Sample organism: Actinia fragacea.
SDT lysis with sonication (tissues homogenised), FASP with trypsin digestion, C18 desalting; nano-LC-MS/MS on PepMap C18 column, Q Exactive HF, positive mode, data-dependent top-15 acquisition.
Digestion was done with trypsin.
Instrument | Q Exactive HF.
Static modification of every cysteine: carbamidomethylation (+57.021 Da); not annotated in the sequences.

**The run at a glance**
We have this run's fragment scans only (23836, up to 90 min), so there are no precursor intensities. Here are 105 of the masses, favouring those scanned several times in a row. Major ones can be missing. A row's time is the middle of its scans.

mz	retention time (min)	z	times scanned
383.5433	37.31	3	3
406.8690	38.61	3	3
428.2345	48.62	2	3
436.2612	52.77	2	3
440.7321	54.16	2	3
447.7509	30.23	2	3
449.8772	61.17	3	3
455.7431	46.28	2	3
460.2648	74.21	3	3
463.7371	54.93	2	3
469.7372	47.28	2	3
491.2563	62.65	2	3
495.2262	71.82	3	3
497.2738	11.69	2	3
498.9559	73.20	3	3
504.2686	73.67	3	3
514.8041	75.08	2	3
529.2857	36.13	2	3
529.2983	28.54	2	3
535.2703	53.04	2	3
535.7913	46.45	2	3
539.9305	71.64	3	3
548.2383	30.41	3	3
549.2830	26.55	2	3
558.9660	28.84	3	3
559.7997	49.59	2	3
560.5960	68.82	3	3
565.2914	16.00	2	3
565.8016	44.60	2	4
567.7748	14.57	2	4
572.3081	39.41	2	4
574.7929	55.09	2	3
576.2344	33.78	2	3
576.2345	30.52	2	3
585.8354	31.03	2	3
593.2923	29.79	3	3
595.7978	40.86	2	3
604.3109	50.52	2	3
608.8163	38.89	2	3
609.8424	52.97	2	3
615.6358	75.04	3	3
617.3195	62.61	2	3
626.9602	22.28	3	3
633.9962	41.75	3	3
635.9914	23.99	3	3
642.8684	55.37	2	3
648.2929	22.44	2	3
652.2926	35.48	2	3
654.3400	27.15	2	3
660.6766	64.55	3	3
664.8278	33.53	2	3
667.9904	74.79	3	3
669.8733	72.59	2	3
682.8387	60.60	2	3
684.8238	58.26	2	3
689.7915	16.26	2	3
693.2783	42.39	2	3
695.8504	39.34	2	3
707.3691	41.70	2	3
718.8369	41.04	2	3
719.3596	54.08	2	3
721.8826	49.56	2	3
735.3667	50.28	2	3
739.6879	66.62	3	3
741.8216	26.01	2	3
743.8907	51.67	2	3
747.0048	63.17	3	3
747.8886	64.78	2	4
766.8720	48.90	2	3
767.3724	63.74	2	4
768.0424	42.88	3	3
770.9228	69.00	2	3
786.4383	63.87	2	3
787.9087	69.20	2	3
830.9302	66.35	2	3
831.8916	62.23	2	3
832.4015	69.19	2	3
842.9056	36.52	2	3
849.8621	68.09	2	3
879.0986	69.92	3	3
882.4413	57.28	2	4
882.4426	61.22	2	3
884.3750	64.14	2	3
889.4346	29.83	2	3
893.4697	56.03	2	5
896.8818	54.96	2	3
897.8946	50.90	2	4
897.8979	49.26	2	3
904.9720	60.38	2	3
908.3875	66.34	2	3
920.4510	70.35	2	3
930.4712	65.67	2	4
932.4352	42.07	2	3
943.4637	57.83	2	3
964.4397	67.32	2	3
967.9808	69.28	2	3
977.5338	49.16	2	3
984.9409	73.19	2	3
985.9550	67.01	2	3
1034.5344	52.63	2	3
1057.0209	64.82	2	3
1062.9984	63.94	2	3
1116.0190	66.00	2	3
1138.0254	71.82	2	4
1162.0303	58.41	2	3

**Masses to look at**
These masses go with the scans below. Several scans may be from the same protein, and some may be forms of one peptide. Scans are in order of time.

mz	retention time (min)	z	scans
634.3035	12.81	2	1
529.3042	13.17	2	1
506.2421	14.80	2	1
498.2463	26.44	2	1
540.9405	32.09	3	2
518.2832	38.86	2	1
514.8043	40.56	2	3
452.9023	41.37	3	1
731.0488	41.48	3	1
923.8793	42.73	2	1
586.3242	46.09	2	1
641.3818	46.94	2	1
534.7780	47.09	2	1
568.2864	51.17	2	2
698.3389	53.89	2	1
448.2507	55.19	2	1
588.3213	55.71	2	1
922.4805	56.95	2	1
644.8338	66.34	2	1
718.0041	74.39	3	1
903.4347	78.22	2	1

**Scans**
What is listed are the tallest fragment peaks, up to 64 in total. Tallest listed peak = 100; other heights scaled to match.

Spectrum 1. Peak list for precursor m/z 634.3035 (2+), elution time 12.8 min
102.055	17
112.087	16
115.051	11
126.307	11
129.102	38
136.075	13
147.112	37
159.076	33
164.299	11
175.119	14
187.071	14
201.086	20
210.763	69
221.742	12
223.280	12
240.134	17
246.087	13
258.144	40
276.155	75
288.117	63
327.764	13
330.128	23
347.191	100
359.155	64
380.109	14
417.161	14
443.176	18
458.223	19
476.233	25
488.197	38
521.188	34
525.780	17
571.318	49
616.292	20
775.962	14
Best hit: TGECIVQGFEK (toss-up)
Source protein: Uncharacterized protein LOC116291433 (LOC116291433, A0A6P8HP81, Actinia tenebrosa), if the peptide is right
Marked peaks:
102.055	17	E immonium
112.087	16	unknown
115.051	11	unknown
126.307	11	unknown
129.102	38	y1-H2O
136.075	13	unknown
147.112	37	y1
159.076	33	b2
164.299	11	unknown
175.119	14	unknown
187.071	14	unknown
201.086	20	unknown
210.763	69	unknown
221.742	12	unknown
223.280	12	unknown
240.134	17	unknown
246.087	13	unknown
258.144	40	y2-H2O
276.155	75	y2
288.117	63	b3
327.764	13	unknown
330.128	23	unknown
347.191	100	unknown
359.155	64	unknown
380.109	14	unknown
417.161	14	unknown
443.176	18	unknown
458.223	19	unknown
476.233	25	unknown
488.197	38	unknown
521.188	34	unknown
525.780	17	unknown
571.318	49	unknown
616.292	20	unknown
775.962	14	unknown

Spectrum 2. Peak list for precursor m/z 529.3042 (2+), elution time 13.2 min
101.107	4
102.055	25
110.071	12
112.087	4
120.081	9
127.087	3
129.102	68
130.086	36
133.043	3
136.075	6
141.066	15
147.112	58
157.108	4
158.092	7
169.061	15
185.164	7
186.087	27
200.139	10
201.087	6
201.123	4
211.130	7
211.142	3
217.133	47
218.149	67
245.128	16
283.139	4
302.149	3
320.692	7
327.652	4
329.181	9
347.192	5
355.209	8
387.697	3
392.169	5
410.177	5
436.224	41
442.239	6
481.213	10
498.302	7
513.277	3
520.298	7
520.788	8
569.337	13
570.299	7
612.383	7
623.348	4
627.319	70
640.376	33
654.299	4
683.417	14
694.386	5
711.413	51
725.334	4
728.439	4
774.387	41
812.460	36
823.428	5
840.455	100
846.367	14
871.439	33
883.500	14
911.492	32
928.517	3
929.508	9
Best hit: RIVEAAAEAK (near certain)
Source protein: Glyoxylate reductase/hydroxypyruvate reductase (LOC116287637, A0A6P8H3Z9, Actinia tenebrosa)
Marked peaks:
101.107	4	K immonium
102.055	25	E immonium
110.071	12	unknown
112.087	4	R-NH3 immonium
120.081	9	unknown
127.087	3	unknown
129.102	68	y1-H2O
130.086	36	y1-NH3
133.043	3	unknown
136.075	6	unknown
141.066	15	unknown
147.112	58	y1
157.108	4	unknown
158.092	7	unknown
169.061	15	unknown
185.164	7	unknown
186.087	27	unknown
200.139	10	y2-H2O
201.087	6	int(EA)
201.123	4	y2-NH3
211.130	7	unknown
211.142	3	unknown
217.133	47	unknown
218.149	67	y2
245.128	16	unknown
283.139	4	unknown
302.149	3	unknown
320.692	7	b6 2+
327.652	4	unknown
329.181	9	y3-H2O
347.192	5	y3
355.209	8	unknown
387.697	3	unknown
392.169	5	unknown
410.177	5	unknown
436.224	41	unknown
442.239	6	unknown
481.213	10	unknown
498.302	7	b4
513.277	3	unknown
520.298	7	precursor-H2O 2+
520.788	8	precursor-NH3 2+
569.337	13	b5
570.299	7	unknown
612.383	7	a6
623.348	4	b6-NH3
627.319	70	unknown
640.376	33	b6
654.299	4	unknown
683.417	14	a7
694.386	5	b7-NH3
711.413	51	b7
725.334	4	unknown
728.439	4	unknown
774.387	41	unknown
812.460	36	a8
823.428	5	b8-NH3
840.455	100	b8
846.367	14	unknown
871.439	33	unknown
883.500	14	a9
911.492	32	b9
928.517	3	unknown
929.508	9	unknown

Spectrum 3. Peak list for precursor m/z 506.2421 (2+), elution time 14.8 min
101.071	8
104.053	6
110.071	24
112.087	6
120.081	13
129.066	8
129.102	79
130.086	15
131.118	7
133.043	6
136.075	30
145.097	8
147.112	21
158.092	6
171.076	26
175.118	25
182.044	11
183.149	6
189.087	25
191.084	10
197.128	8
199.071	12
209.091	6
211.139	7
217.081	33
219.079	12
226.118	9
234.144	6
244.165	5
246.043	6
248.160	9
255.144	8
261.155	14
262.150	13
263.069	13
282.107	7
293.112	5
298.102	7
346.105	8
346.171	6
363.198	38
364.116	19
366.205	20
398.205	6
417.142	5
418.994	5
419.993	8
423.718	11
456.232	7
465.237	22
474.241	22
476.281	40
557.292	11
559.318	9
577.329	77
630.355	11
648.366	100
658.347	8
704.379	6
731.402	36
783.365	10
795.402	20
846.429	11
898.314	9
Best hit: TDM[Oxidation]ATLTSR (near certain)
Source protein: Glyoxylate reductase/hydroxypyruvate reductase (LOC116287637, A0A6P8H3Z9, Actinia tenebrosa)
Marked peaks:
101.071	8	unknown
104.053	6	M immonium
110.071	24	unknown
112.087	6	R-NH3 immonium
120.081	13	unknown
129.066	8	unknown
129.102	79	unknown
130.086	15	unknown
131.118	7	unknown
133.043	6	unknown
136.075	30	unknown
145.097	8	unknown
147.112	21	unknown
158.092	6	y1-NH3
171.076	26	unknown
175.118	25	y1
182.044	11	unknown
183.149	6	unknown
189.087	25	a2
191.084	10	int(M[Oxidation]A-CO)
197.128	8	unknown
199.071	12	b2-H2O
209.091	6	unknown
211.139	7	unknown
217.081	33	b2
219.079	12	int(M[Oxidation]A)
226.118	9	unknown
234.144	6	unknown
244.165	5	unknown
246.043	6	unknown
248.160	9	unknown
255.144	8	unknown
261.155	14	unknown
262.150	13	y2
263.069	13	int(DM[Oxidation])
282.107	7	unknown
293.112	5	unknown
298.102	7	unknown
346.105	8	b3-H2O
346.171	6	y3-NH3
363.198	38	y3
364.116	19	b3
366.205	20	y7-CH4SO 2+
398.205	6	y7 2+
417.142	5	b4-H2O
418.994	5	unknown
419.993	8	unknown
423.718	11	unknown
456.232	7	unknown
465.237	22	unknown
474.241	22	precursor-CH4SO 2+
476.281	40	y4
557.292	11	unknown
559.318	9	y5-H2O
577.329	77	y5
630.355	11	y6-H2O
648.366	100	y6
658.347	8	unknown
704.379	6	unknown
731.402	36	y7-CH4SO
783.365	10	unknown
795.402	20	y7
846.429	11	y8-CH4SO
898.314	9	unknown

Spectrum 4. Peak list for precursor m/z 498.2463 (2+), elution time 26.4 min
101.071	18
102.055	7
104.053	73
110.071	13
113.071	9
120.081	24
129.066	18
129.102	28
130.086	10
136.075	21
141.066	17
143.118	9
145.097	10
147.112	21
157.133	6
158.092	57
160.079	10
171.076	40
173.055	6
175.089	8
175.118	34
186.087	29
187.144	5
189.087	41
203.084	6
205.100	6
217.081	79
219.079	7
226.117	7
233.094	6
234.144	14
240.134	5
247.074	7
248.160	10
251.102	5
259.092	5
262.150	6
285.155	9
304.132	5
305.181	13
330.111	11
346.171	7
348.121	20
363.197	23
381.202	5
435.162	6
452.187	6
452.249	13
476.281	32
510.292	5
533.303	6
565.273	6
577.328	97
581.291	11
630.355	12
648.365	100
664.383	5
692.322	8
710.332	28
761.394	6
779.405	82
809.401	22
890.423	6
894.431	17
Compared with scan 3, the neutral mass is about 15.99 Da lighter. The peaks in common include that scan's b2, y1, y2, y3, y4, y5 and y6. Shifted by that mass: that scan's b3 to 348.121, y7 to 779.405.
Best hit: TDMATLTSR (near certain)
Source protein: Glyoxylate reductase/hydroxypyruvate reductase (LOC116287637, A0A6P8H3Z9, Actinia tenebrosa)
Marked peaks:
101.071	18	unknown
102.055	7	unknown
104.053	73	M immonium
110.071	13	unknown
113.071	9	unknown
120.081	24	unknown
129.066	18	unknown
129.102	28	unknown
130.086	10	unknown
136.075	21	unknown
141.066	17	unknown
143.118	9	unknown
145.097	10	unknown
147.112	21	unknown
157.133	6	unknown
158.092	57	y1-NH3
160.079	10	unknown
171.076	40	unknown
173.055	6	unknown
175.089	8	int(MA-CO)
175.118	34	y1
186.087	29	unknown
187.144	5	unknown
189.087	41	a2
203.084	6	int(MA)
205.100	6	unknown
217.081	79	b2
219.079	7	int(DM-CO)
226.117	7	unknown
233.094	6	unknown
234.144	14	unknown
240.134	5	unknown
247.074	7	int(DM)
248.160	10	unknown
251.102	5	unknown
259.092	5	unknown
262.150	6	y2
285.155	9	unknown
304.132	5	int(MAT)
305.181	13	unknown
330.111	11	b3-H2O
346.171	7	y3-NH3
348.121	20	b3
363.197	23	y3
381.202	5	y7-H2O 2+
435.162	6	unknown
452.187	6	unknown
452.249	13	unknown
476.281	32	y4
510.292	5	unknown
533.303	6	unknown
565.273	6	unknown
577.328	97	y5
581.291	11	unknown
630.355	12	y6-H2O
648.365	100	y6
664.383	5	unknown
692.322	8	unknown
710.332	28	unknown
761.394	6	y7-H2O
779.405	82	y7
809.401	22	unknown
890.423	6	unknown
894.431	17	y8

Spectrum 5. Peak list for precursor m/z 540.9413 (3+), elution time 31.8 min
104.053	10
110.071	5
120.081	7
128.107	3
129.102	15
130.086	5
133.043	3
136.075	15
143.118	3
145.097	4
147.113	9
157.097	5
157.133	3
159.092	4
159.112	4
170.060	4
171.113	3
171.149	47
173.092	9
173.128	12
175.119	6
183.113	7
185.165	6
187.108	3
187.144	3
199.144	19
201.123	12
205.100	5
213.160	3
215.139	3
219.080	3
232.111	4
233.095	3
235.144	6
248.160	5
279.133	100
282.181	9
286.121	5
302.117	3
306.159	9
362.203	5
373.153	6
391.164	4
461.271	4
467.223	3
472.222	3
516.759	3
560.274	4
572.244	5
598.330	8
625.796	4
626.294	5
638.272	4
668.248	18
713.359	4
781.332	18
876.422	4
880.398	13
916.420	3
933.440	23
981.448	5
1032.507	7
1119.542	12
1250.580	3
Best hit: VVATMSVGYDHVNTK (near certain)
Source protein: Glyoxylate reductase/hydroxypyruvate reductase (LOC116287637, A0A6P8H3Z9, Actinia tenebrosa)
Marked peaks:
104.053	10	M immonium
110.071	5	H immonium
120.081	7	unknown
128.107	3	unknown
129.102	15	y1-H2O
130.086	5	y1-NH3
133.043	3	unknown
136.075	15	Y immonium
143.118	3	unknown
145.097	4	unknown
147.113	9	y1
157.097	5	unknown
157.133	3	unknown
159.092	4	unknown
159.112	4	unknown
170.060	4	unknown
171.113	3	unknown
171.149	47	a2
173.092	9	y3-NH3 2+
173.128	12	unknown
175.119	6	unknown
183.113	7	unknown
185.165	6	unknown
187.108	3	unknown
187.144	3	unknown
199.144	19	b2
201.123	12	unknown
205.100	5	unknown
213.160	3	unknown
215.139	3	unknown
219.080	3	unknown
232.111	4	unknown
233.095	3	unknown
235.144	6	unknown
248.160	5	y2
279.133	100	unknown
282.181	9	unknown
286.121	5	unknown
302.117	3	unknown
306.159	9	unknown
362.203	5	y3
373.153	6	unknown
391.164	4	int(ATMS)
461.271	4	y4
467.223	3	y8 2+
472.222	3	unknown
516.759	3	y9 2+
560.274	4	y10 2+
572.244	5	unknown
598.330	8	y5
625.796	4	y11 2+
626.294	5	y11 2+ 13C
638.272	4	unknown
668.248	18	unknown
713.359	4	y6
781.332	18	unknown
876.422	4	y7
880.398	13	unknown
916.420	3	y8-NH3
933.440	23	y8
981.448	5	unknown
1032.507	7	y9
1119.542	12	y10
1250.580	3	y11

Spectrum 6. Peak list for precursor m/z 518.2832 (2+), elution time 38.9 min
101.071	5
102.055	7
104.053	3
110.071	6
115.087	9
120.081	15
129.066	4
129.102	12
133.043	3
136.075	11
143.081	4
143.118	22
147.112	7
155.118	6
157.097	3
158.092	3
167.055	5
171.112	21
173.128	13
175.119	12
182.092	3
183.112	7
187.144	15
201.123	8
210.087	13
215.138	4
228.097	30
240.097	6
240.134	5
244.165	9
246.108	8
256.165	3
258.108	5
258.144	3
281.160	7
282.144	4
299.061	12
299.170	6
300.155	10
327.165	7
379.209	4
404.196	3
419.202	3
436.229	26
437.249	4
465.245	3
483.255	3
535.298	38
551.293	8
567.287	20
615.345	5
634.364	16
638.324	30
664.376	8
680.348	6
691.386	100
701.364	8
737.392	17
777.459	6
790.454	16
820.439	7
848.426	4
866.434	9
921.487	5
Best hit: GSTVGVVGFGR (near certain)
Source protein: Glyoxylate reductase/hydroxypyruvate reductase (LOC116287637, A0A6P8H3Z9, Actinia tenebrosa)
Marked peaks:
101.071	5	unknown
102.055	7	unknown
104.053	3	unknown
110.071	6	unknown
115.087	9	unknown
120.081	15	F immonium
129.066	4	unknown
129.102	12	int(VG-CO)
133.043	3	unknown
136.075	11	unknown
143.081	4	unknown
143.118	22	unknown
147.112	7	unknown
155.118	6	unknown
157.097	3	int(VG)
158.092	3	y1-NH3
167.055	5	unknown
171.112	21	unknown
173.128	13	int(TV-CO)
175.119	12	y1
182.092	3	unknown
183.112	7	int(TV-H2O)
187.144	15	unknown
201.123	8	int(TV)
210.087	13	unknown
215.138	4	unknown
228.097	30	b3-H2O
240.097	6	unknown
240.134	5	int(TVG-H2O)
244.165	9	unknown
246.108	8	b3
256.165	3	int(VGV)
258.108	5	unknown
258.144	3	int(TVG)
281.160	7	unknown
282.144	4	unknown
299.061	12	unknown
299.170	6	unknown
300.155	10	unknown
327.165	7	b4-H2O
379.209	4	y3
404.196	3	unknown
419.202	3	y4-NH3
436.229	26	y4
437.249	4	y9-H2O 2+
465.245	3	unknown
483.255	3	b6-H2O
535.298	38	y5
551.293	8	unknown
567.287	20	unknown
615.345	5	unknown
634.364	16	y6
638.324	30	unknown
664.376	8	unknown
680.348	6	unknown
691.386	100	y7
701.364	8	unknown
737.392	17	unknown
777.459	6	unknown
790.454	16	y8
820.439	7	unknown
848.426	4	unknown
866.434	9	unknown
921.487	5	unknown

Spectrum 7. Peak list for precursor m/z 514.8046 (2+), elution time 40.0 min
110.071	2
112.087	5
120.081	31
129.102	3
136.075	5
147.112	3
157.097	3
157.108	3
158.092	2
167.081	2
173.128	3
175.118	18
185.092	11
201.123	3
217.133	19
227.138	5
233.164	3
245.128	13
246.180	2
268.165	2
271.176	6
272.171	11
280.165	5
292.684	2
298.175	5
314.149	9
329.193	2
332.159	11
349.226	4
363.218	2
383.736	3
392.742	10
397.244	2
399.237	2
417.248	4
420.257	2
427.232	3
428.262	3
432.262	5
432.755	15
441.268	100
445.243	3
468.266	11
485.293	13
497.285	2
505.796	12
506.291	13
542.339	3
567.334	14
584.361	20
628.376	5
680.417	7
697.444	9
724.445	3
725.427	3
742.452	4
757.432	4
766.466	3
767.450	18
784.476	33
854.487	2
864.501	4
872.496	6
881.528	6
Best hit: APYLVGPRR (very likely)
Source protein: Uncharacterized protein LOC116301855 (LOC116301855, A0A6P8IJF6, Actinia tenebrosa)
Marked peaks:
110.071	2	unknown
112.087	5	R-NH3 immonium
120.081	31	unknown
129.102	3	unknown
136.075	5	Y immonium
147.112	3	unknown
157.097	3	unknown
157.108	3	y1-H2O
158.092	2	y1-NH3
167.081	2	unknown
173.128	3	unknown
175.118	18	y1
185.092	11	unknown
201.123	3	unknown
217.133	19	unknown
227.138	5	unknown
233.164	3	unknown
245.128	13	unknown
246.180	2	unknown
268.165	2	unknown
271.176	6	unknown
272.171	11	unknown
280.165	5	unknown
292.684	2	y5 2+
298.175	5	unknown
314.149	9	b3-H2O
329.193	2	unknown
332.159	11	b3
349.226	4	y6 2+
363.218	2	unknown
383.736	3	unknown
392.742	10	unknown
397.244	2	unknown
399.237	2	unknown
417.248	4	a4
420.257	2	unknown
427.232	3	b4-H2O
428.262	3	unknown
432.262	5	unknown
432.755	15	unknown
441.268	100	unknown
445.243	3	b4
468.266	11	y4-NH3
485.293	13	y4
497.285	2	unknown
505.796	12	precursor-H2O 2+
506.291	13	precursor-NH3 2+
542.339	3	unknown
567.334	14	y5-NH3
584.361	20	y5
628.376	5	unknown
680.417	7	y6-NH3
697.444	9	y6
724.445	3	unknown
725.427	3	unknown
742.452	4	unknown
757.432	4	unknown
766.466	3	unknown
767.450	18	unknown
784.476	33	unknown
854.487	2	b8
864.501	4	unknown
872.496	6	unknown
881.528	6	unknown

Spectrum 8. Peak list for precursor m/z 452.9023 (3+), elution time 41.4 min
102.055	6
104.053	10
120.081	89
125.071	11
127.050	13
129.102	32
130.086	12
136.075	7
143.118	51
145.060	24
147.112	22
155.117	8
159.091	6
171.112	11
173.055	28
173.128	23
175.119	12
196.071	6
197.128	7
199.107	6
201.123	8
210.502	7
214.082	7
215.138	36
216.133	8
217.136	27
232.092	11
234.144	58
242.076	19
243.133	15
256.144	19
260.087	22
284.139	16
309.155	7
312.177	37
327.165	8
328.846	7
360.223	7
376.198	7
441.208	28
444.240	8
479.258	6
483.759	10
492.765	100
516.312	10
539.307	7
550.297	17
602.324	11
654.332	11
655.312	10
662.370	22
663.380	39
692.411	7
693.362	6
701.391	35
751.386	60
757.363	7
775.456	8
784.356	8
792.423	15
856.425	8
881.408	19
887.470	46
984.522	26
Best hit: DGSLPWVRPDSK (near certain)
Source protein: S-adenosylmethionine synthase (LOC116303935, A0A6P8IT12, Actinia tenebrosa)
Marked peaks:
102.055	6	unknown
104.053	10	unknown
120.081	89	unknown
125.071	11	unknown
127.050	13	unknown
129.102	32	y1-H2O
130.086	12	y1-NH3
136.075	7	unknown
143.118	51	unknown
145.060	24	a2
147.112	22	y1
155.117	8	unknown
159.091	6	W immonium
171.112	11	unknown
173.055	28	b2
173.128	23	unknown
175.119	12	unknown
196.071	6	unknown
197.128	7	unknown
199.107	6	unknown
201.123	8	unknown
210.502	7	unknown
214.082	7	unknown
215.138	36	unknown
216.133	8	y2-H2O
217.136	27	unknown
232.092	11	a3
234.144	58	y2
242.076	19	b3-H2O
243.133	15	unknown
256.144	19	unknown
260.087	22	b3
284.139	16	unknown
309.155	7	unknown
312.177	37	unknown
327.165	8	unknown
328.846	7	unknown
360.223	7	unknown
376.198	7	unknown
441.208	28	unknown
444.240	8	y7 2+
479.258	6	unknown
483.759	10	y8-H2O 2+
492.765	100	y8 2+
516.312	10	unknown
539.307	7	int(PWVR)
550.297	17	unknown
602.324	11	y5
654.332	11	unknown
655.312	10	unknown
662.370	22	unknown
663.380	39	unknown
692.411	7	unknown
693.362	6	unknown
701.391	35	y6
751.386	60	int(PWVRPD)
757.363	7	unknown
775.456	8	unknown
784.356	8	unknown
792.423	15	unknown
856.425	8	unknown
881.408	19	unknown
887.470	46	y7
984.522	26	y8

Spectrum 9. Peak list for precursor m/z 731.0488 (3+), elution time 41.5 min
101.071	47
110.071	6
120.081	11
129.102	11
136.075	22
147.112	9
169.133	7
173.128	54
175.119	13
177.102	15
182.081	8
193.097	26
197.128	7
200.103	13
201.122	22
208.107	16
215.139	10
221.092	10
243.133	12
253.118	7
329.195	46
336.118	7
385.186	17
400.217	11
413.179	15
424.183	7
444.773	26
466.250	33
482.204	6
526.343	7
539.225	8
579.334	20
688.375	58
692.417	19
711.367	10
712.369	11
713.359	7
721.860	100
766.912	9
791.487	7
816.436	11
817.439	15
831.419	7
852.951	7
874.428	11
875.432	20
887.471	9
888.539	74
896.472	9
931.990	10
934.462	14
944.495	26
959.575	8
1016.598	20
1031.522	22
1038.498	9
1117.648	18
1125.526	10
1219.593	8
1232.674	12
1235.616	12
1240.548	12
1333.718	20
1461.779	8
Best hit: SLQASATAQTDTGAPVIIHPGR (very likely)
Source protein: Phosphotriesterase-related protein-like (LOC116288814, A0A6P8H7Q8, Actinia tenebrosa)
Marked peaks:
101.071	47	Q immonium
110.071	6	H immonium
120.081	11	unknown
129.102	11	unknown
136.075	22	unknown
147.112	9	unknown
169.133	7	int(PV-CO)
173.128	54	a2
175.119	13	y1
177.102	15	unknown
182.081	8	unknown
193.097	26	unknown
197.128	7	int(PV)
200.103	13	int(QA)
201.122	22	b2
208.107	16	unknown
215.139	10	unknown
221.092	10	unknown
243.133	12	unknown
253.118	7	unknown
329.195	46	y3
336.118	7	unknown
385.186	17	unknown
400.217	11	b4
413.179	15	unknown
424.183	7	unknown
444.773	26	y8 2+
466.250	33	y4
482.204	6	unknown
526.343	7	unknown
539.225	8	unknown
579.334	20	y5
688.375	58	unknown
692.417	19	y6
711.367	10	unknown
712.369	11	b8-H2O
713.359	7	unknown
721.860	100	unknown
766.912	9	y15 2+
791.487	7	y7
816.436	11	unknown
817.439	15	y16 2+
831.419	7	unknown
852.951	7	y17 2+
874.428	11	unknown
875.432	20	unknown
887.471	9	y18-H2O 2+
888.539	74	y8
896.472	9	y18 2+
931.990	10	b19 2+
934.462	14	unknown
944.495	26	unknown
959.575	8	y9
1016.598	20	y10
1031.522	22	unknown
1038.498	9	unknown
1117.648	18	y11
1125.526	10	unknown
1219.593	8	unknown
1232.674	12	y12
1235.616	12	unknown
1240.548	12	unknown
1333.718	20	y13
1461.779	8	y14
Probably co-isolated: QPGFSGAQPPATFR (2+), giving 688.375: y6 | 816.436: y7 | 944.495: y9 | 1031.522: y10 | 1038.498: b11 | 1235.616: y12

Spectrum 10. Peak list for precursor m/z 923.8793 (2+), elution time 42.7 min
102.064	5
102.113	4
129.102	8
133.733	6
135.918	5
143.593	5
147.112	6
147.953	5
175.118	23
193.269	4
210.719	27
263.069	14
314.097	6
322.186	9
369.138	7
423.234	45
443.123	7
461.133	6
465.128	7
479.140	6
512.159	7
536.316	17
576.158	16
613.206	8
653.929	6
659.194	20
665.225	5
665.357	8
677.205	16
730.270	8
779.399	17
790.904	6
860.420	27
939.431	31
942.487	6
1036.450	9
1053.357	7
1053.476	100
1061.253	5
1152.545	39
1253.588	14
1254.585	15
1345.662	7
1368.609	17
Best hit: ESDM[Oxidation]DTVNCNEITFR (near certain)
Source protein: Phosphotriesterase-related protein-like (LOC116288814, A0A6P8H7Q8, Actinia tenebrosa)
Marked peaks:
102.064	5	unknown
102.113	4	unknown
129.102	8	unknown
133.733	6	unknown
135.918	5	unknown
143.593	5	unknown
147.112	6	unknown
147.953	5	unknown
175.118	23	y1
193.269	4	unknown
210.719	27	unknown
263.069	14	int(DM[Oxidation])
314.097	6	b3-H2O
322.186	9	y2
369.138	7	unknown
423.234	45	y3
443.123	7	unknown
461.133	6	b4-H2O
465.128	7	int(SDM[Oxidation]D)
479.140	6	b4
512.159	7	unknown
536.316	17	y4
576.158	16	b5-H2O
613.206	8	unknown
653.929	6	unknown
659.194	20	unknown
665.225	5	unknown
665.357	8	y5
677.205	16	b6-H2O
730.270	8	unknown
779.399	17	y6
790.904	6	unknown
860.420	27	unknown
939.431	31	y7
942.487	6	unknown
1036.450	9	y8-NH3
1053.357	7	unknown
1053.476	100	y8
1061.253	5	unknown
1152.545	39	y9
1253.588	14	y10
1254.585	15	y10 13C
1345.662	7	unknown
1368.609	17	y11

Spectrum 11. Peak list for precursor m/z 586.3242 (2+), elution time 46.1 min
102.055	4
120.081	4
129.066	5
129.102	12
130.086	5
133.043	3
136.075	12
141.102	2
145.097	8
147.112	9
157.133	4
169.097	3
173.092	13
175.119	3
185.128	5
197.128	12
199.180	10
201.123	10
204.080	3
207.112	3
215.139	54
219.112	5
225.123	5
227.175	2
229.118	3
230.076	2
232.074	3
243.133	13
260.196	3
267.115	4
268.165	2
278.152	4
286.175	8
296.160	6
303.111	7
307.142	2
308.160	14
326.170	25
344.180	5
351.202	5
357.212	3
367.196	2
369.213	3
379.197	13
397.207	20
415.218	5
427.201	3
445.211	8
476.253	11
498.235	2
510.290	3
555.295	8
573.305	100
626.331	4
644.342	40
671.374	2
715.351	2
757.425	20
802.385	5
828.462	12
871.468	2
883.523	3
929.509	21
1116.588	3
Best hit: EITALAPPTMK (toss-up) or EIATLAPPTMK (long shot)
The order of two neighbouring residues is in doubt.
Marked peaks for the first candidate:
102.055	4	a1
120.081	4	unknown
129.066	5	unknown
129.102	12	y1-H2O
130.086	5	y1-NH3
133.043	3	unknown
136.075	12	unknown
141.102	2	int(AP-CO)
145.097	8	int(TA-CO)
147.112	9	y1
157.133	4	int(AL-CO)
169.097	3	int(AP)
173.092	13	int(TA)
175.119	3	unknown
185.128	5	int(AL)
197.128	12	unknown
199.180	10	unknown
201.123	10	unknown
204.080	3	unknown
207.112	3	unknown
215.139	54	a2
219.112	5	unknown
225.123	5	b2-H2O
227.175	2	unknown
229.118	3	unknown
230.076	2	unknown
232.074	3	unknown
243.133	13	b2
260.196	3	unknown
267.115	4	unknown
268.165	2	int(ITA-H2O)
278.152	4	y2
286.175	8	int(ITA)
296.160	6	int(PPT)
303.111	7	unknown
307.142	2	unknown
308.160	14	unknown
326.170	25	b3-H2O
344.180	5	b3
351.202	5	unknown
357.212	3	int(TALA)
367.196	2	int(APPT)
369.213	3	unknown
379.197	13	y3
397.207	20	b4-H2O
415.218	5	b4
427.201	3	int(PPTM)
445.211	8	unknown
476.253	11	y4
498.235	2	unknown
510.290	3	b5-H2O
555.295	8	y5-H2O
573.305	100	y5
626.331	4	y6-H2O
644.342	40	y6
671.374	2	unknown
715.351	2	unknown
757.425	20	y7
802.385	5	unknown
828.462	12	y8
871.468	2	unknown
883.523	3	unknown
929.509	21	y9
1116.588	3	unknown

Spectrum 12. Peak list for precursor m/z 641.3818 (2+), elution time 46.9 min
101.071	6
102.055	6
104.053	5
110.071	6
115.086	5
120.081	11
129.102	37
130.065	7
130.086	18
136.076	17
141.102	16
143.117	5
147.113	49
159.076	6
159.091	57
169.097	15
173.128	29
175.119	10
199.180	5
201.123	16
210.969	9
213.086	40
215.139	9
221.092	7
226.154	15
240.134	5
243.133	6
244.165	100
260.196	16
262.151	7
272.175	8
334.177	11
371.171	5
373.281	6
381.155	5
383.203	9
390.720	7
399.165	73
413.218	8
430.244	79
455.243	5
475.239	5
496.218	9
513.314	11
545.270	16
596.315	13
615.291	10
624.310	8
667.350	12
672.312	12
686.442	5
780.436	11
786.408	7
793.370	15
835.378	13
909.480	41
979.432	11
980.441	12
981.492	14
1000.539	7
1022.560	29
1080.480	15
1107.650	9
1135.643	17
Best hit: RVPQDAIELLK (near certain)
Source protein: Glyoxylate reductase/hydroxypyruvate reductase (LOC116287637, A0A6P8H3Z9, Actinia tenebrosa)
Marked peaks:
101.071	6	Q immonium
102.055	6	E immonium
104.053	5	unknown
110.071	6	unknown
115.086	5	unknown
120.081	11	unknown
129.102	37	y1-H2O
130.065	7	unknown
130.086	18	y1-NH3
136.076	17	unknown
141.102	16	unknown
143.117	5	unknown
147.113	49	y1
159.076	6	unknown
159.091	57	unknown
169.097	15	unknown
173.128	29	unknown
175.119	10	unknown
199.180	5	unknown
201.123	16	unknown
210.969	9	unknown
213.086	40	unknown
215.139	9	unknown
221.092	7	unknown
226.154	15	unknown
240.134	5	unknown
243.133	6	unknown
244.165	100	unknown
260.196	16	y2
262.151	7	unknown
272.175	8	unknown
334.177	11	b6 2+
371.171	5	unknown
373.281	6	y3
381.155	5	unknown
383.203	9	unknown
390.720	7	b7 2+
399.165	73	unknown
413.218	8	unknown
430.244	79	unknown
455.243	5	b8 2+
475.239	5	unknown
496.218	9	unknown
513.314	11	unknown
545.270	16	unknown
596.315	13	b5
615.291	10	unknown
624.310	8	unknown
667.350	12	b6
672.312	12	unknown
686.442	5	y6
780.436	11	b7
786.408	7	unknown
793.370	15	unknown
835.378	13	unknown
909.480	41	b8
979.432	11	unknown
980.441	12	unknown
981.492	14	unknown
1000.539	7	unknown
1022.560	29	b9
1080.480	15	unknown
1107.650	9	a10
1135.643	17	b10

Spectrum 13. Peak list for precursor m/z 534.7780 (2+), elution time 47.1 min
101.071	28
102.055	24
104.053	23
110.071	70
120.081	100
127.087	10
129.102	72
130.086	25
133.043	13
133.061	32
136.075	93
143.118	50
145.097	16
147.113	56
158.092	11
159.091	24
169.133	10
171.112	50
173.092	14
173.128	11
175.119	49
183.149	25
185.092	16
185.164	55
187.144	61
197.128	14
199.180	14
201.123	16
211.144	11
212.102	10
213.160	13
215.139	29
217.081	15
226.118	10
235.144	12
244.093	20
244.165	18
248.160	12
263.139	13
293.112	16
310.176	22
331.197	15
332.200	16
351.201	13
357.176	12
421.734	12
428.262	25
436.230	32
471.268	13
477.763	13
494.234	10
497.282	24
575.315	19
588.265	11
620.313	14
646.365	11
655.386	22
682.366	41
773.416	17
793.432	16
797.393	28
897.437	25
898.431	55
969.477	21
Best hit: VATDFVFNR (near certain)
Source protein: Bifunctional lysine-specific demethylase and histidyl-hydroxylase (LOC116305330, A0A6P8IYR4, Actinia tenebrosa)
Marked peaks:
101.071	28	unknown
102.055	24	unknown
104.053	23	unknown
110.071	70	unknown
120.081	100	F immonium
127.087	10	unknown
129.102	72	unknown
130.086	25	unknown
133.043	13	unknown
133.061	32	unknown
136.075	93	unknown
143.118	50	a2
145.097	16	unknown
147.113	56	unknown
158.092	11	y1-NH3
159.091	24	unknown
169.133	10	unknown
171.112	50	b2
173.092	14	unknown
173.128	11	unknown
175.119	49	y1
183.149	25	unknown
185.092	16	unknown
185.164	55	unknown
187.144	61	unknown
197.128	14	unknown
199.180	14	unknown
201.123	16	unknown
211.144	11	unknown
212.102	10	unknown
213.160	13	unknown
215.139	29	unknown
217.081	15	unknown
226.118	10	unknown
235.144	12	unknown
244.093	20	unknown
244.165	18	a3
248.160	12	unknown
263.139	13	unknown
293.112	16	unknown
310.176	22	unknown
331.197	15	unknown
332.200	16	unknown
351.201	13	unknown
357.176	12	unknown
421.734	12	unknown
428.262	25	unknown
436.230	32	y3
471.268	13	unknown
477.763	13	unknown
494.234	10	unknown
497.282	24	unknown
575.315	19	unknown
588.265	11	unknown
620.313	14	unknown
646.365	11	unknown
655.386	22	unknown
682.366	41	y5
773.416	17	unknown
793.432	16	unknown
797.393	28	y6
897.437	25	unknown
898.431	55	unknown
969.477	21	y8

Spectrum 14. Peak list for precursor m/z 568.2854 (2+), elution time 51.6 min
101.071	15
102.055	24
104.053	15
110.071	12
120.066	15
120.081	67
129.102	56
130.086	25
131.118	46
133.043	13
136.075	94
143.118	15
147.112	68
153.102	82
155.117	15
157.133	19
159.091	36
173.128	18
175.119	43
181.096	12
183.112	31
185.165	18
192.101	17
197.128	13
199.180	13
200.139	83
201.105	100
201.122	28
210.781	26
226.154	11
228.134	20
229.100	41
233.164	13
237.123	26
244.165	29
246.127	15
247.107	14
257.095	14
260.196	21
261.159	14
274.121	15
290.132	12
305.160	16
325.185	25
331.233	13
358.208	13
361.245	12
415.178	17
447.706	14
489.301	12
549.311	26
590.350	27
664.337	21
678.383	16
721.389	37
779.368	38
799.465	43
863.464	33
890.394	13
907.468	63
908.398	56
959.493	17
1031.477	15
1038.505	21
Best hit: PMWMTGATLK (near certain)
Source protein: Glyoxylate reductase/hydroxypyruvate reductase (LOC116287637, A0A6P8H3Z9, Actinia tenebrosa)
Marked peaks:
101.071	15	unknown
102.055	24	unknown
104.053	15	M immonium
110.071	12	unknown
120.066	15	unknown
120.081	67	unknown
129.102	56	y1-H2O
130.086	25	y1-NH3
131.118	46	unknown
133.043	13	unknown
136.075	94	unknown
143.118	15	unknown
147.112	68	y1
153.102	82	unknown
155.117	15	unknown
157.133	19	unknown
159.091	36	W immonium
173.128	18	unknown
175.119	43	unknown
181.096	12	unknown
183.112	31	unknown
185.165	18	unknown
192.101	17	unknown
197.128	13	unknown
199.180	13	unknown
200.139	83	unknown
201.105	100	a2
201.122	28	unknown
210.781	26	unknown
226.154	11	unknown
228.134	20	unknown
229.100	41	b2
233.164	13	unknown
237.123	26	unknown
244.165	29	unknown
246.127	15	unknown
247.107	14	unknown
257.095	14	unknown
260.196	21	y2
261.159	14	unknown
274.121	15	unknown
290.132	12	unknown
305.160	16	unknown
325.185	25	unknown
331.233	13	unknown
358.208	13	unknown
361.245	12	y3
415.178	17	b3
447.706	14	unknown
489.301	12	y5
549.311	26	unknown
590.350	27	y6
664.337	21	unknown
678.383	16	unknown
721.389	37	y7
779.368	38	unknown
799.465	43	unknown
863.464	33	unknown
890.394	13	unknown
907.468	63	y8
908.398	56	unknown
959.493	17	unknown
1031.477	15	unknown
1038.505	21	y9

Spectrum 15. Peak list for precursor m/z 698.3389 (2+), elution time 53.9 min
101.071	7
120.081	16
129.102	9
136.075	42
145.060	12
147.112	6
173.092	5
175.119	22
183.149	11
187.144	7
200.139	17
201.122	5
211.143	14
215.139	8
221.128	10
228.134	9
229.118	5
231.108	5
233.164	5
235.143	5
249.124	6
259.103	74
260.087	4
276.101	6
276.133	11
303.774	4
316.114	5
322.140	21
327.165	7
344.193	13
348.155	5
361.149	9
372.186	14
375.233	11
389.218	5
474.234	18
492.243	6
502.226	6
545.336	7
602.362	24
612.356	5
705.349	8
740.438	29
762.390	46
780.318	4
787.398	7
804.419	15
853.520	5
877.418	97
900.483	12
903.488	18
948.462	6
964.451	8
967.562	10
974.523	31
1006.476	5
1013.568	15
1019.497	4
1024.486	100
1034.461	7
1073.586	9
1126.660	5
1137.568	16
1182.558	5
Best hit: SGNLFDCGGLTVR (near certain)
Source protein: 2-oxoisovalerate dehydrogenase subunit beta, mitochondrial (LOC116290261, A0A6P8HDI8, Actinia tenebrosa)
Marked peaks:
101.071	7	unknown
120.081	16	F immonium
129.102	9	unknown
136.075	42	unknown
145.060	12	b2
147.112	6	unknown
173.092	5	unknown
175.119	22	y1
183.149	11	unknown
187.144	7	int(LT-CO)
200.139	17	int(NL-CO)
201.122	5	int(TV)
211.143	14	unknown
215.139	8	int(LT)
221.128	10	unknown
228.134	9	int(NL)
229.118	5	unknown
231.108	5	a3
233.164	5	unknown
235.143	5	unknown
249.124	6	unknown
259.103	74	b3
260.087	4	unknown
276.101	6	unknown
276.133	11	unknown
303.774	4	unknown
316.114	5	unknown
322.140	21	unknown
327.165	7	unknown
344.193	13	a4
348.155	5	unknown
361.149	9	unknown
372.186	14	b4
375.233	11	y3
389.218	5	unknown
474.234	18	unknown
492.243	6	unknown
502.226	6	b5-NH3
545.336	7	y5
602.362	24	y6
612.356	5	unknown
705.349	8	unknown
740.438	29	unknown
762.390	46	y7
780.318	4	unknown
787.398	7	unknown
804.419	15	unknown
853.520	5	unknown
877.418	97	y8
900.483	12	unknown
903.488	18	unknown
948.462	6	unknown
964.451	8	unknown
967.562	10	unknown
974.523	31	unknown
1006.476	5	y9-H2O
1013.568	15	unknown
1019.497	4	unknown
1024.486	100	y9
1034.461	7	unknown
1073.586	9	unknown
1126.660	5	unknown
1137.568	16	y10
1182.558	5	unknown
Probably co-isolated: TGYVAVVENLSSR (2+), giving 322.140: b3 | 492.243: b5 | 705.349: y6 | 804.419: y7 | 903.488: y8 | 974.523: y9 | 1073.586: y10

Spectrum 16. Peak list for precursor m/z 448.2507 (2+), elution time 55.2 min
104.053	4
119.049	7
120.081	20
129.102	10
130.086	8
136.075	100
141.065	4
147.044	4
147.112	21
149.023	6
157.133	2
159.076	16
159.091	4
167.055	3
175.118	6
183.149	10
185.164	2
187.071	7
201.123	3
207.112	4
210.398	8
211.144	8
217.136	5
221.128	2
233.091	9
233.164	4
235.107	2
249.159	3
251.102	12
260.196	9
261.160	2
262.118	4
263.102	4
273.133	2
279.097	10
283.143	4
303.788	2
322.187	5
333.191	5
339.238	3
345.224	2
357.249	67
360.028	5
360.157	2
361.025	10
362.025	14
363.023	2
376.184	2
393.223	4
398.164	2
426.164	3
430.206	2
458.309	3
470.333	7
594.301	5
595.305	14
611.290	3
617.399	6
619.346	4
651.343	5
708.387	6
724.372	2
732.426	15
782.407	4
Best hit: YDFIPLK (near certain)
Source protein: Bifunctional lysine-specific demethylase and histidyl-hydroxylase (LOC116305330, A0A6P8IYR4, Actinia tenebrosa)
Marked peaks:
104.053	4	unknown
119.049	7	unknown
120.081	20	F immonium
129.102	10	y1-H2O
130.086	8	y1-NH3
136.075	100	Y immonium
141.065	4	unknown
147.044	4	unknown
147.112	21	y1
149.023	6	unknown
157.133	2	unknown
159.076	16	unknown
159.091	4	unknown
167.055	3	unknown
175.118	6	unknown
183.149	10	int(IP-CO)
185.164	2	unknown
187.071	7	unknown
201.123	3	unknown
207.112	4	unknown
210.398	8	unknown
211.144	8	int(IP)
217.136	5	unknown
221.128	2	unknown
233.091	9	unknown
233.164	4	int(FI-CO)
235.107	2	int(DF-CO)
249.159	3	unknown
251.102	12	a2
260.196	9	y2
261.160	2	int(FI)
262.118	4	unknown
263.102	4	int(DF)
273.133	2	unknown
279.097	10	b2
283.143	4	unknown
303.788	2	unknown
322.187	5	unknown
333.191	5	unknown
339.238	3	y3-H2O
345.224	2	unknown
357.249	67	y3
360.028	5	unknown
360.157	2	unknown
361.025	10	unknown
362.025	14	unknown
363.023	2	unknown
376.184	2	int(DFI)
393.223	4	unknown
398.164	2	unknown
426.164	3	b3
430.206	2	unknown
458.309	3	unknown
470.333	7	y4
594.301	5	unknown
595.305	14	unknown
611.290	3	unknown
617.399	6	y5
619.346	4	unknown
651.343	5	unknown
708.387	6	unknown
724.372	2	unknown
732.426	15	y6
782.407	4	unknown

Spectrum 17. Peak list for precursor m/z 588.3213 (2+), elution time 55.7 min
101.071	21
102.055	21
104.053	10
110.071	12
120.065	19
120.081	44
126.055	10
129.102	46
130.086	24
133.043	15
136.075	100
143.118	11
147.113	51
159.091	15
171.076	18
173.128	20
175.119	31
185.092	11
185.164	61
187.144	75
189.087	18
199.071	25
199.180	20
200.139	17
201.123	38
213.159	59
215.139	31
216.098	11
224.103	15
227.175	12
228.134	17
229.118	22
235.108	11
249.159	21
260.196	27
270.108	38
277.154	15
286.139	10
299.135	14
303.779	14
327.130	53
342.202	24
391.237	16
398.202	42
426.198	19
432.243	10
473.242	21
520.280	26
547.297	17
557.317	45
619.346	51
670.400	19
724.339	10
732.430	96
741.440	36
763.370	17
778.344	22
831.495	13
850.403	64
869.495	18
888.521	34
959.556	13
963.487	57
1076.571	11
Best hit: ESAGVIVEMIK (near certain)
Source protein: RuvB-like helicase (LOC116289581, A0A6P8HIC3, Actinia tenebrosa)
Marked peaks:
101.071	21	unknown
102.055	21	a1
104.053	10	M immonium
110.071	12	unknown
120.065	19	unknown
120.081	44	unknown
126.055	10	unknown
129.102	46	y1-H2O
130.086	24	y1-NH3
133.043	15	unknown
136.075	100	unknown
143.118	11	unknown
147.113	51	y1
159.091	15	unknown
171.076	18	unknown
173.128	20	unknown
175.119	31	unknown
185.092	11	unknown
185.164	61	unknown
187.144	75	unknown
189.087	18	a2
199.071	25	b2-H2O
199.180	20	unknown
200.139	17	unknown
201.123	38	unknown
213.159	59	unknown
215.139	31	unknown
216.098	11	int(SAG)
224.103	15	unknown
227.175	12	unknown
228.134	17	int(AGV)
229.118	22	unknown
235.108	11	unknown
249.159	21	unknown
260.196	27	y2
270.108	38	b3-H2O
277.154	15	unknown
286.139	10	unknown
299.135	14	unknown
303.779	14	unknown
327.130	53	b4-H2O
342.202	24	int(IVE)
391.237	16	y3
398.202	42	unknown
426.198	19	b5-H2O
432.243	10	unknown
473.242	21	int(IVEM)
520.280	26	y4
547.297	17	unknown
557.317	45	unknown
619.346	51	y5
670.400	19	unknown
724.339	10	unknown
732.430	96	y6
741.440	36	unknown
763.370	17	unknown
778.344	22	unknown
831.495	13	y7
850.403	64	unknown
869.495	18	unknown
888.521	34	y8
959.556	13	y9
963.487	57	unknown
1076.571	11	unknown
Probably co-isolated: SGYQALPWVR (2+), giving 175.119: y1 | 557.317: y4 | 670.400: y5 | 741.440: y6 | 869.495: y7

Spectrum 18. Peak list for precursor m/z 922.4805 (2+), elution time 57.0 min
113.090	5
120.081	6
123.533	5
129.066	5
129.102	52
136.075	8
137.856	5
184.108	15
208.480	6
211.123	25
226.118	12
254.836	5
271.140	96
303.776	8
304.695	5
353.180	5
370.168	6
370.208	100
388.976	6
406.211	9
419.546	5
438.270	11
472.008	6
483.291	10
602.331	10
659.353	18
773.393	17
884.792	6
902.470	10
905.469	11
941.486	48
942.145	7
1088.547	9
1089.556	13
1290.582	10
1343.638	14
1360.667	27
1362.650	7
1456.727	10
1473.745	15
Best hit: unidentified

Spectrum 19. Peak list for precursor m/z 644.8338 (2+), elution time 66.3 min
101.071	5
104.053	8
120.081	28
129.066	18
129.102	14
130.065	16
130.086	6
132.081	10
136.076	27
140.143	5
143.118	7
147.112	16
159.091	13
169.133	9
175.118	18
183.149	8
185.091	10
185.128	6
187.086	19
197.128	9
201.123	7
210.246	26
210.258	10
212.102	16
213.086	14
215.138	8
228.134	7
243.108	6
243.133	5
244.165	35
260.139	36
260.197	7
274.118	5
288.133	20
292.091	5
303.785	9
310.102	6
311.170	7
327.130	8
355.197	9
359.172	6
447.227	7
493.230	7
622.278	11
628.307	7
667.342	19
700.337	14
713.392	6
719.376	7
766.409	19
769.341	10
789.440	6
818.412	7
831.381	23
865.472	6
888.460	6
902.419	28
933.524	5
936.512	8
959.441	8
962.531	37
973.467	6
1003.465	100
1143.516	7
Best hit: DPNPVVFFEPK (near certain)
Source protein: 2-oxoisovalerate dehydrogenase subunit beta, mitochondrial (LOC116290261, A0A6P8HDI8, Actinia tenebrosa)
Marked peaks:
101.071	5	unknown
104.053	8	unknown
120.081	28	F immonium
129.066	18	unknown
129.102	14	y1-H2O
130.065	16	unknown
130.086	6	y1-NH3
132.081	10	unknown
136.076	27	unknown
140.143	5	unknown
143.118	7	unknown
147.112	16	y1
159.091	13	unknown
169.133	9	unknown
175.118	18	unknown
183.149	8	unknown
185.091	10	a2
185.128	6	unknown
187.086	19	unknown
197.128	9	unknown
201.123	7	unknown
210.246	26	unknown
210.258	10	unknown
212.102	16	unknown
213.086	14	b2
215.138	8	unknown
228.134	7	unknown
243.108	6	unknown
243.133	5	unknown
244.165	35	y2
260.139	36	unknown
260.197	7	unknown
274.118	5	unknown
288.133	20	unknown
292.091	5	unknown
303.785	9	unknown
310.102	6	b3-NH3
311.170	7	int(NPV)
327.130	8	b3
355.197	9	y3-H2O
359.172	6	unknown
447.227	7	unknown
493.230	7	unknown
622.278	11	unknown
628.307	7	unknown
667.342	19	y5
700.337	14	unknown
713.392	6	unknown
719.376	7	int(PVVFFE)
766.409	19	y6
769.341	10	unknown
789.440	6	unknown
818.412	7	unknown
831.381	23	unknown
865.472	6	y7
888.460	6	unknown
902.419	28	unknown
933.524	5	unknown
936.512	8	unknown
959.441	8	unknown
962.531	37	y8
973.467	6	unknown
1003.465	100	unknown
1143.516	7	unknown
Probably co-isolated: TWTAMNTYFR (2+), giving 175.118: y1 | 288.133: b2 | 700.337: y5 | 831.381: y6 | 902.419: y7 | 1003.465: y8

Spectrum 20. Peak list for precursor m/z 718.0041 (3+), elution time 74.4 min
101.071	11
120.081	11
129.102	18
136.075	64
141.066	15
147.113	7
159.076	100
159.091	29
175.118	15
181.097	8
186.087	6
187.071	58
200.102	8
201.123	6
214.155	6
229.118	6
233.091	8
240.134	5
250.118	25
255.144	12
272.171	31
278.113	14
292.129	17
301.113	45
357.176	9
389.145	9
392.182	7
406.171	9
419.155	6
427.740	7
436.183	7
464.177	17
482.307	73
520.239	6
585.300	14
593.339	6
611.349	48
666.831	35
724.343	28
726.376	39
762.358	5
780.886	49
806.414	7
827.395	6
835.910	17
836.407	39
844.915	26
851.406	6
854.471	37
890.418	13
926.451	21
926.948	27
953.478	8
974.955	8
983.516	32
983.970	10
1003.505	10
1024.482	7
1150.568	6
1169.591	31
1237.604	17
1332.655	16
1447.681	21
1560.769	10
Best hit: none found

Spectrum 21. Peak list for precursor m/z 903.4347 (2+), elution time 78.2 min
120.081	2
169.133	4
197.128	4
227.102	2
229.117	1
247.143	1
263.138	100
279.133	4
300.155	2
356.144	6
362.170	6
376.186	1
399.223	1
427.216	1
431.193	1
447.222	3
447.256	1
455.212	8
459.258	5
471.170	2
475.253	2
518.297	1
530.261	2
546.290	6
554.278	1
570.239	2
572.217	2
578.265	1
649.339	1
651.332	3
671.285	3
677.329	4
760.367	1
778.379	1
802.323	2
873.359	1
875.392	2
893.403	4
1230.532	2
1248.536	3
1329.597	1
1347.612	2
Best hit: VFDLAMTDPEEVPVPF (near certain)
Source protein: b(0,+)-type amino acid transporter 1 (LOC116299082, A0A6P8I8I9, Actinia tenebrosa)
Marked peaks:
120.081	2	F immonium
169.133	4	int(VP-CO)
197.128	4	int(VP)
227.102	2	int(PE)
229.117	1	int(DL)
247.143	1	b2
263.138	100	y2
279.133	4	unknown
300.155	2	int(DLA)
356.144	6	int(PEE)
362.170	6	b3
376.186	1	int(FDL)
399.223	1	unknown
427.216	1	unknown
431.193	1	int(DLAM)
447.222	3	int(FDLA)
447.256	1	a4
455.212	8	int(PEEV)
459.258	5	y4
471.170	2	int(DPEE)
475.253	2	b4
518.297	1	a5
530.261	2	unknown
546.290	6	b5
554.278	1	unknown
570.239	2	unknown
572.217	2	unknown
578.265	1	unknown
649.339	1	a6
651.332	3	int(PEEVPV)
671.285	3	unknown
677.329	4	b6
760.367	1	b7-H2O
778.379	1	b7
802.323	2	unknown
873.359	1	unknown
875.392	2	b8-H2O
893.403	4	b8
1230.532	2	b11-H2O
1248.536	3	b11
1329.597	1	b12-H2O
1347.612	2	b12

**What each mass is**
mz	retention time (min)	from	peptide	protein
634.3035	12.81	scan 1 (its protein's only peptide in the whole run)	TGECIVQGFEK (only a guess)	Uncharacterized protein LOC116291433 (A0A6P8HP81), if the peptide is right (rests on one peptide)
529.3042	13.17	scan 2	RIVEAAAEAK	Glyoxylate reductase/hydroxypyruvate reductase (A0A6P8H3Z9)
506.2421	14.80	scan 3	TDM[Oxidation]ATLTSR	Glyoxylate reductase/hydroxypyruvate reductase (A0A6P8H3Z9)
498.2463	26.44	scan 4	TDMATLTSR	Glyoxylate reductase/hydroxypyruvate reductase (A0A6P8H3Z9)
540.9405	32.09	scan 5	VVATMSVGYDHVNTK	Glyoxylate reductase/hydroxypyruvate reductase (A0A6P8H3Z9)
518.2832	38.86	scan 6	GSTVGVVGFGR	Glyoxylate reductase/hydroxypyruvate reductase (A0A6P8H3Z9)
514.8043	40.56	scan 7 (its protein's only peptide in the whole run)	APYLVGPRR	Uncharacterized protein LOC116301855 (A0A6P8IJF6) (rests on one peptide)
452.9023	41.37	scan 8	DGSLPWVRPDSK	S-adenosylmethionine synthase (A0A6P8IT12)
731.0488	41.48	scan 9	SLQASATAQTDTGAPVIIHPGR	Phosphotriesterase-related protein-like (A0A6P8H7Q8)
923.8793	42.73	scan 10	ESDM[Oxidation]DTVNCNEITFR	Phosphotriesterase-related protein-like (A0A6P8H7Q8)
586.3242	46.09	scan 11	EITALAPPTMK (only a guess)	-
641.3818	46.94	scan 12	RVPQDAIELLK	Glyoxylate reductase/hydroxypyruvate reductase (A0A6P8H3Z9)
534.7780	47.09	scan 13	VATDFVFNR	Bifunctional lysine-specific demethylase and histidyl-hydroxylase (A0A6P8IYR4)
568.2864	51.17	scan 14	PMWMTGATLK	Glyoxylate reductase/hydroxypyruvate reductase (A0A6P8H3Z9)
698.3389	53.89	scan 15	SGNLFDCGGLTVR	2-oxoisovalerate dehydrogenase subunit beta, mitochondrial (A0A6P8HDI8)
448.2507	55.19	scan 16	YDFIPLK	Bifunctional lysine-specific demethylase and histidyl-hydroxylase (A0A6P8IYR4)
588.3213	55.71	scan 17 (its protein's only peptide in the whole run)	ESAGVIVEMIK	RuvB-like helicase (A0A6P8HIC3) (rests on one peptide)
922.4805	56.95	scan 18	unknown	-
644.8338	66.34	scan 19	DPNPVVFFEPK	2-oxoisovalerate dehydrogenase subunit beta, mitochondrial (A0A6P8HDI8)
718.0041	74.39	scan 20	unknown	-
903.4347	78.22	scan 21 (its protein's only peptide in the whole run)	VFDLAMTDPEEVPVPF	b(0,+)-type amino acid transporter 1 (A0A6P8I8I9) (rests on one peptide)

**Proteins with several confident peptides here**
- Scans 2, 3, 4, 5, 6, 12 and 14: 6 peptides of Glyoxylate reductase/hydroxypyruvate reductase (LOC116287637, A0A6P8H3Z9, Actinia tenebrosa). These scans cover residues 10-20, 72-86, 120-129, 138-158 and 298-306 of its 323 residues.
- Scans 9 and 10: 2 peptides of Phosphotriesterase-related protein-like (LOC116288814, A0A6P8H7Q8, Actinia tenebrosa). These scans cover residues 41-55 and 184-205 of its 350 residues.
- Scans 13 and 16: 2 peptides of Bifunctional lysine-specific demethylase and histidyl-hydroxylase (LOC116305330, A0A6P8IYR4, Actinia tenebrosa). These scans cover residues 343-351 and 634-640 of its 666 residues.
- Scans 15 and 19: 2 peptides of 2-oxoisovalerate dehydrogenase subunit beta, mitochondrial (LOC116290261, A0A6P8HDI8, Actinia tenebrosa). These scans cover residues 162-174 and 222-232 of its 383 residues.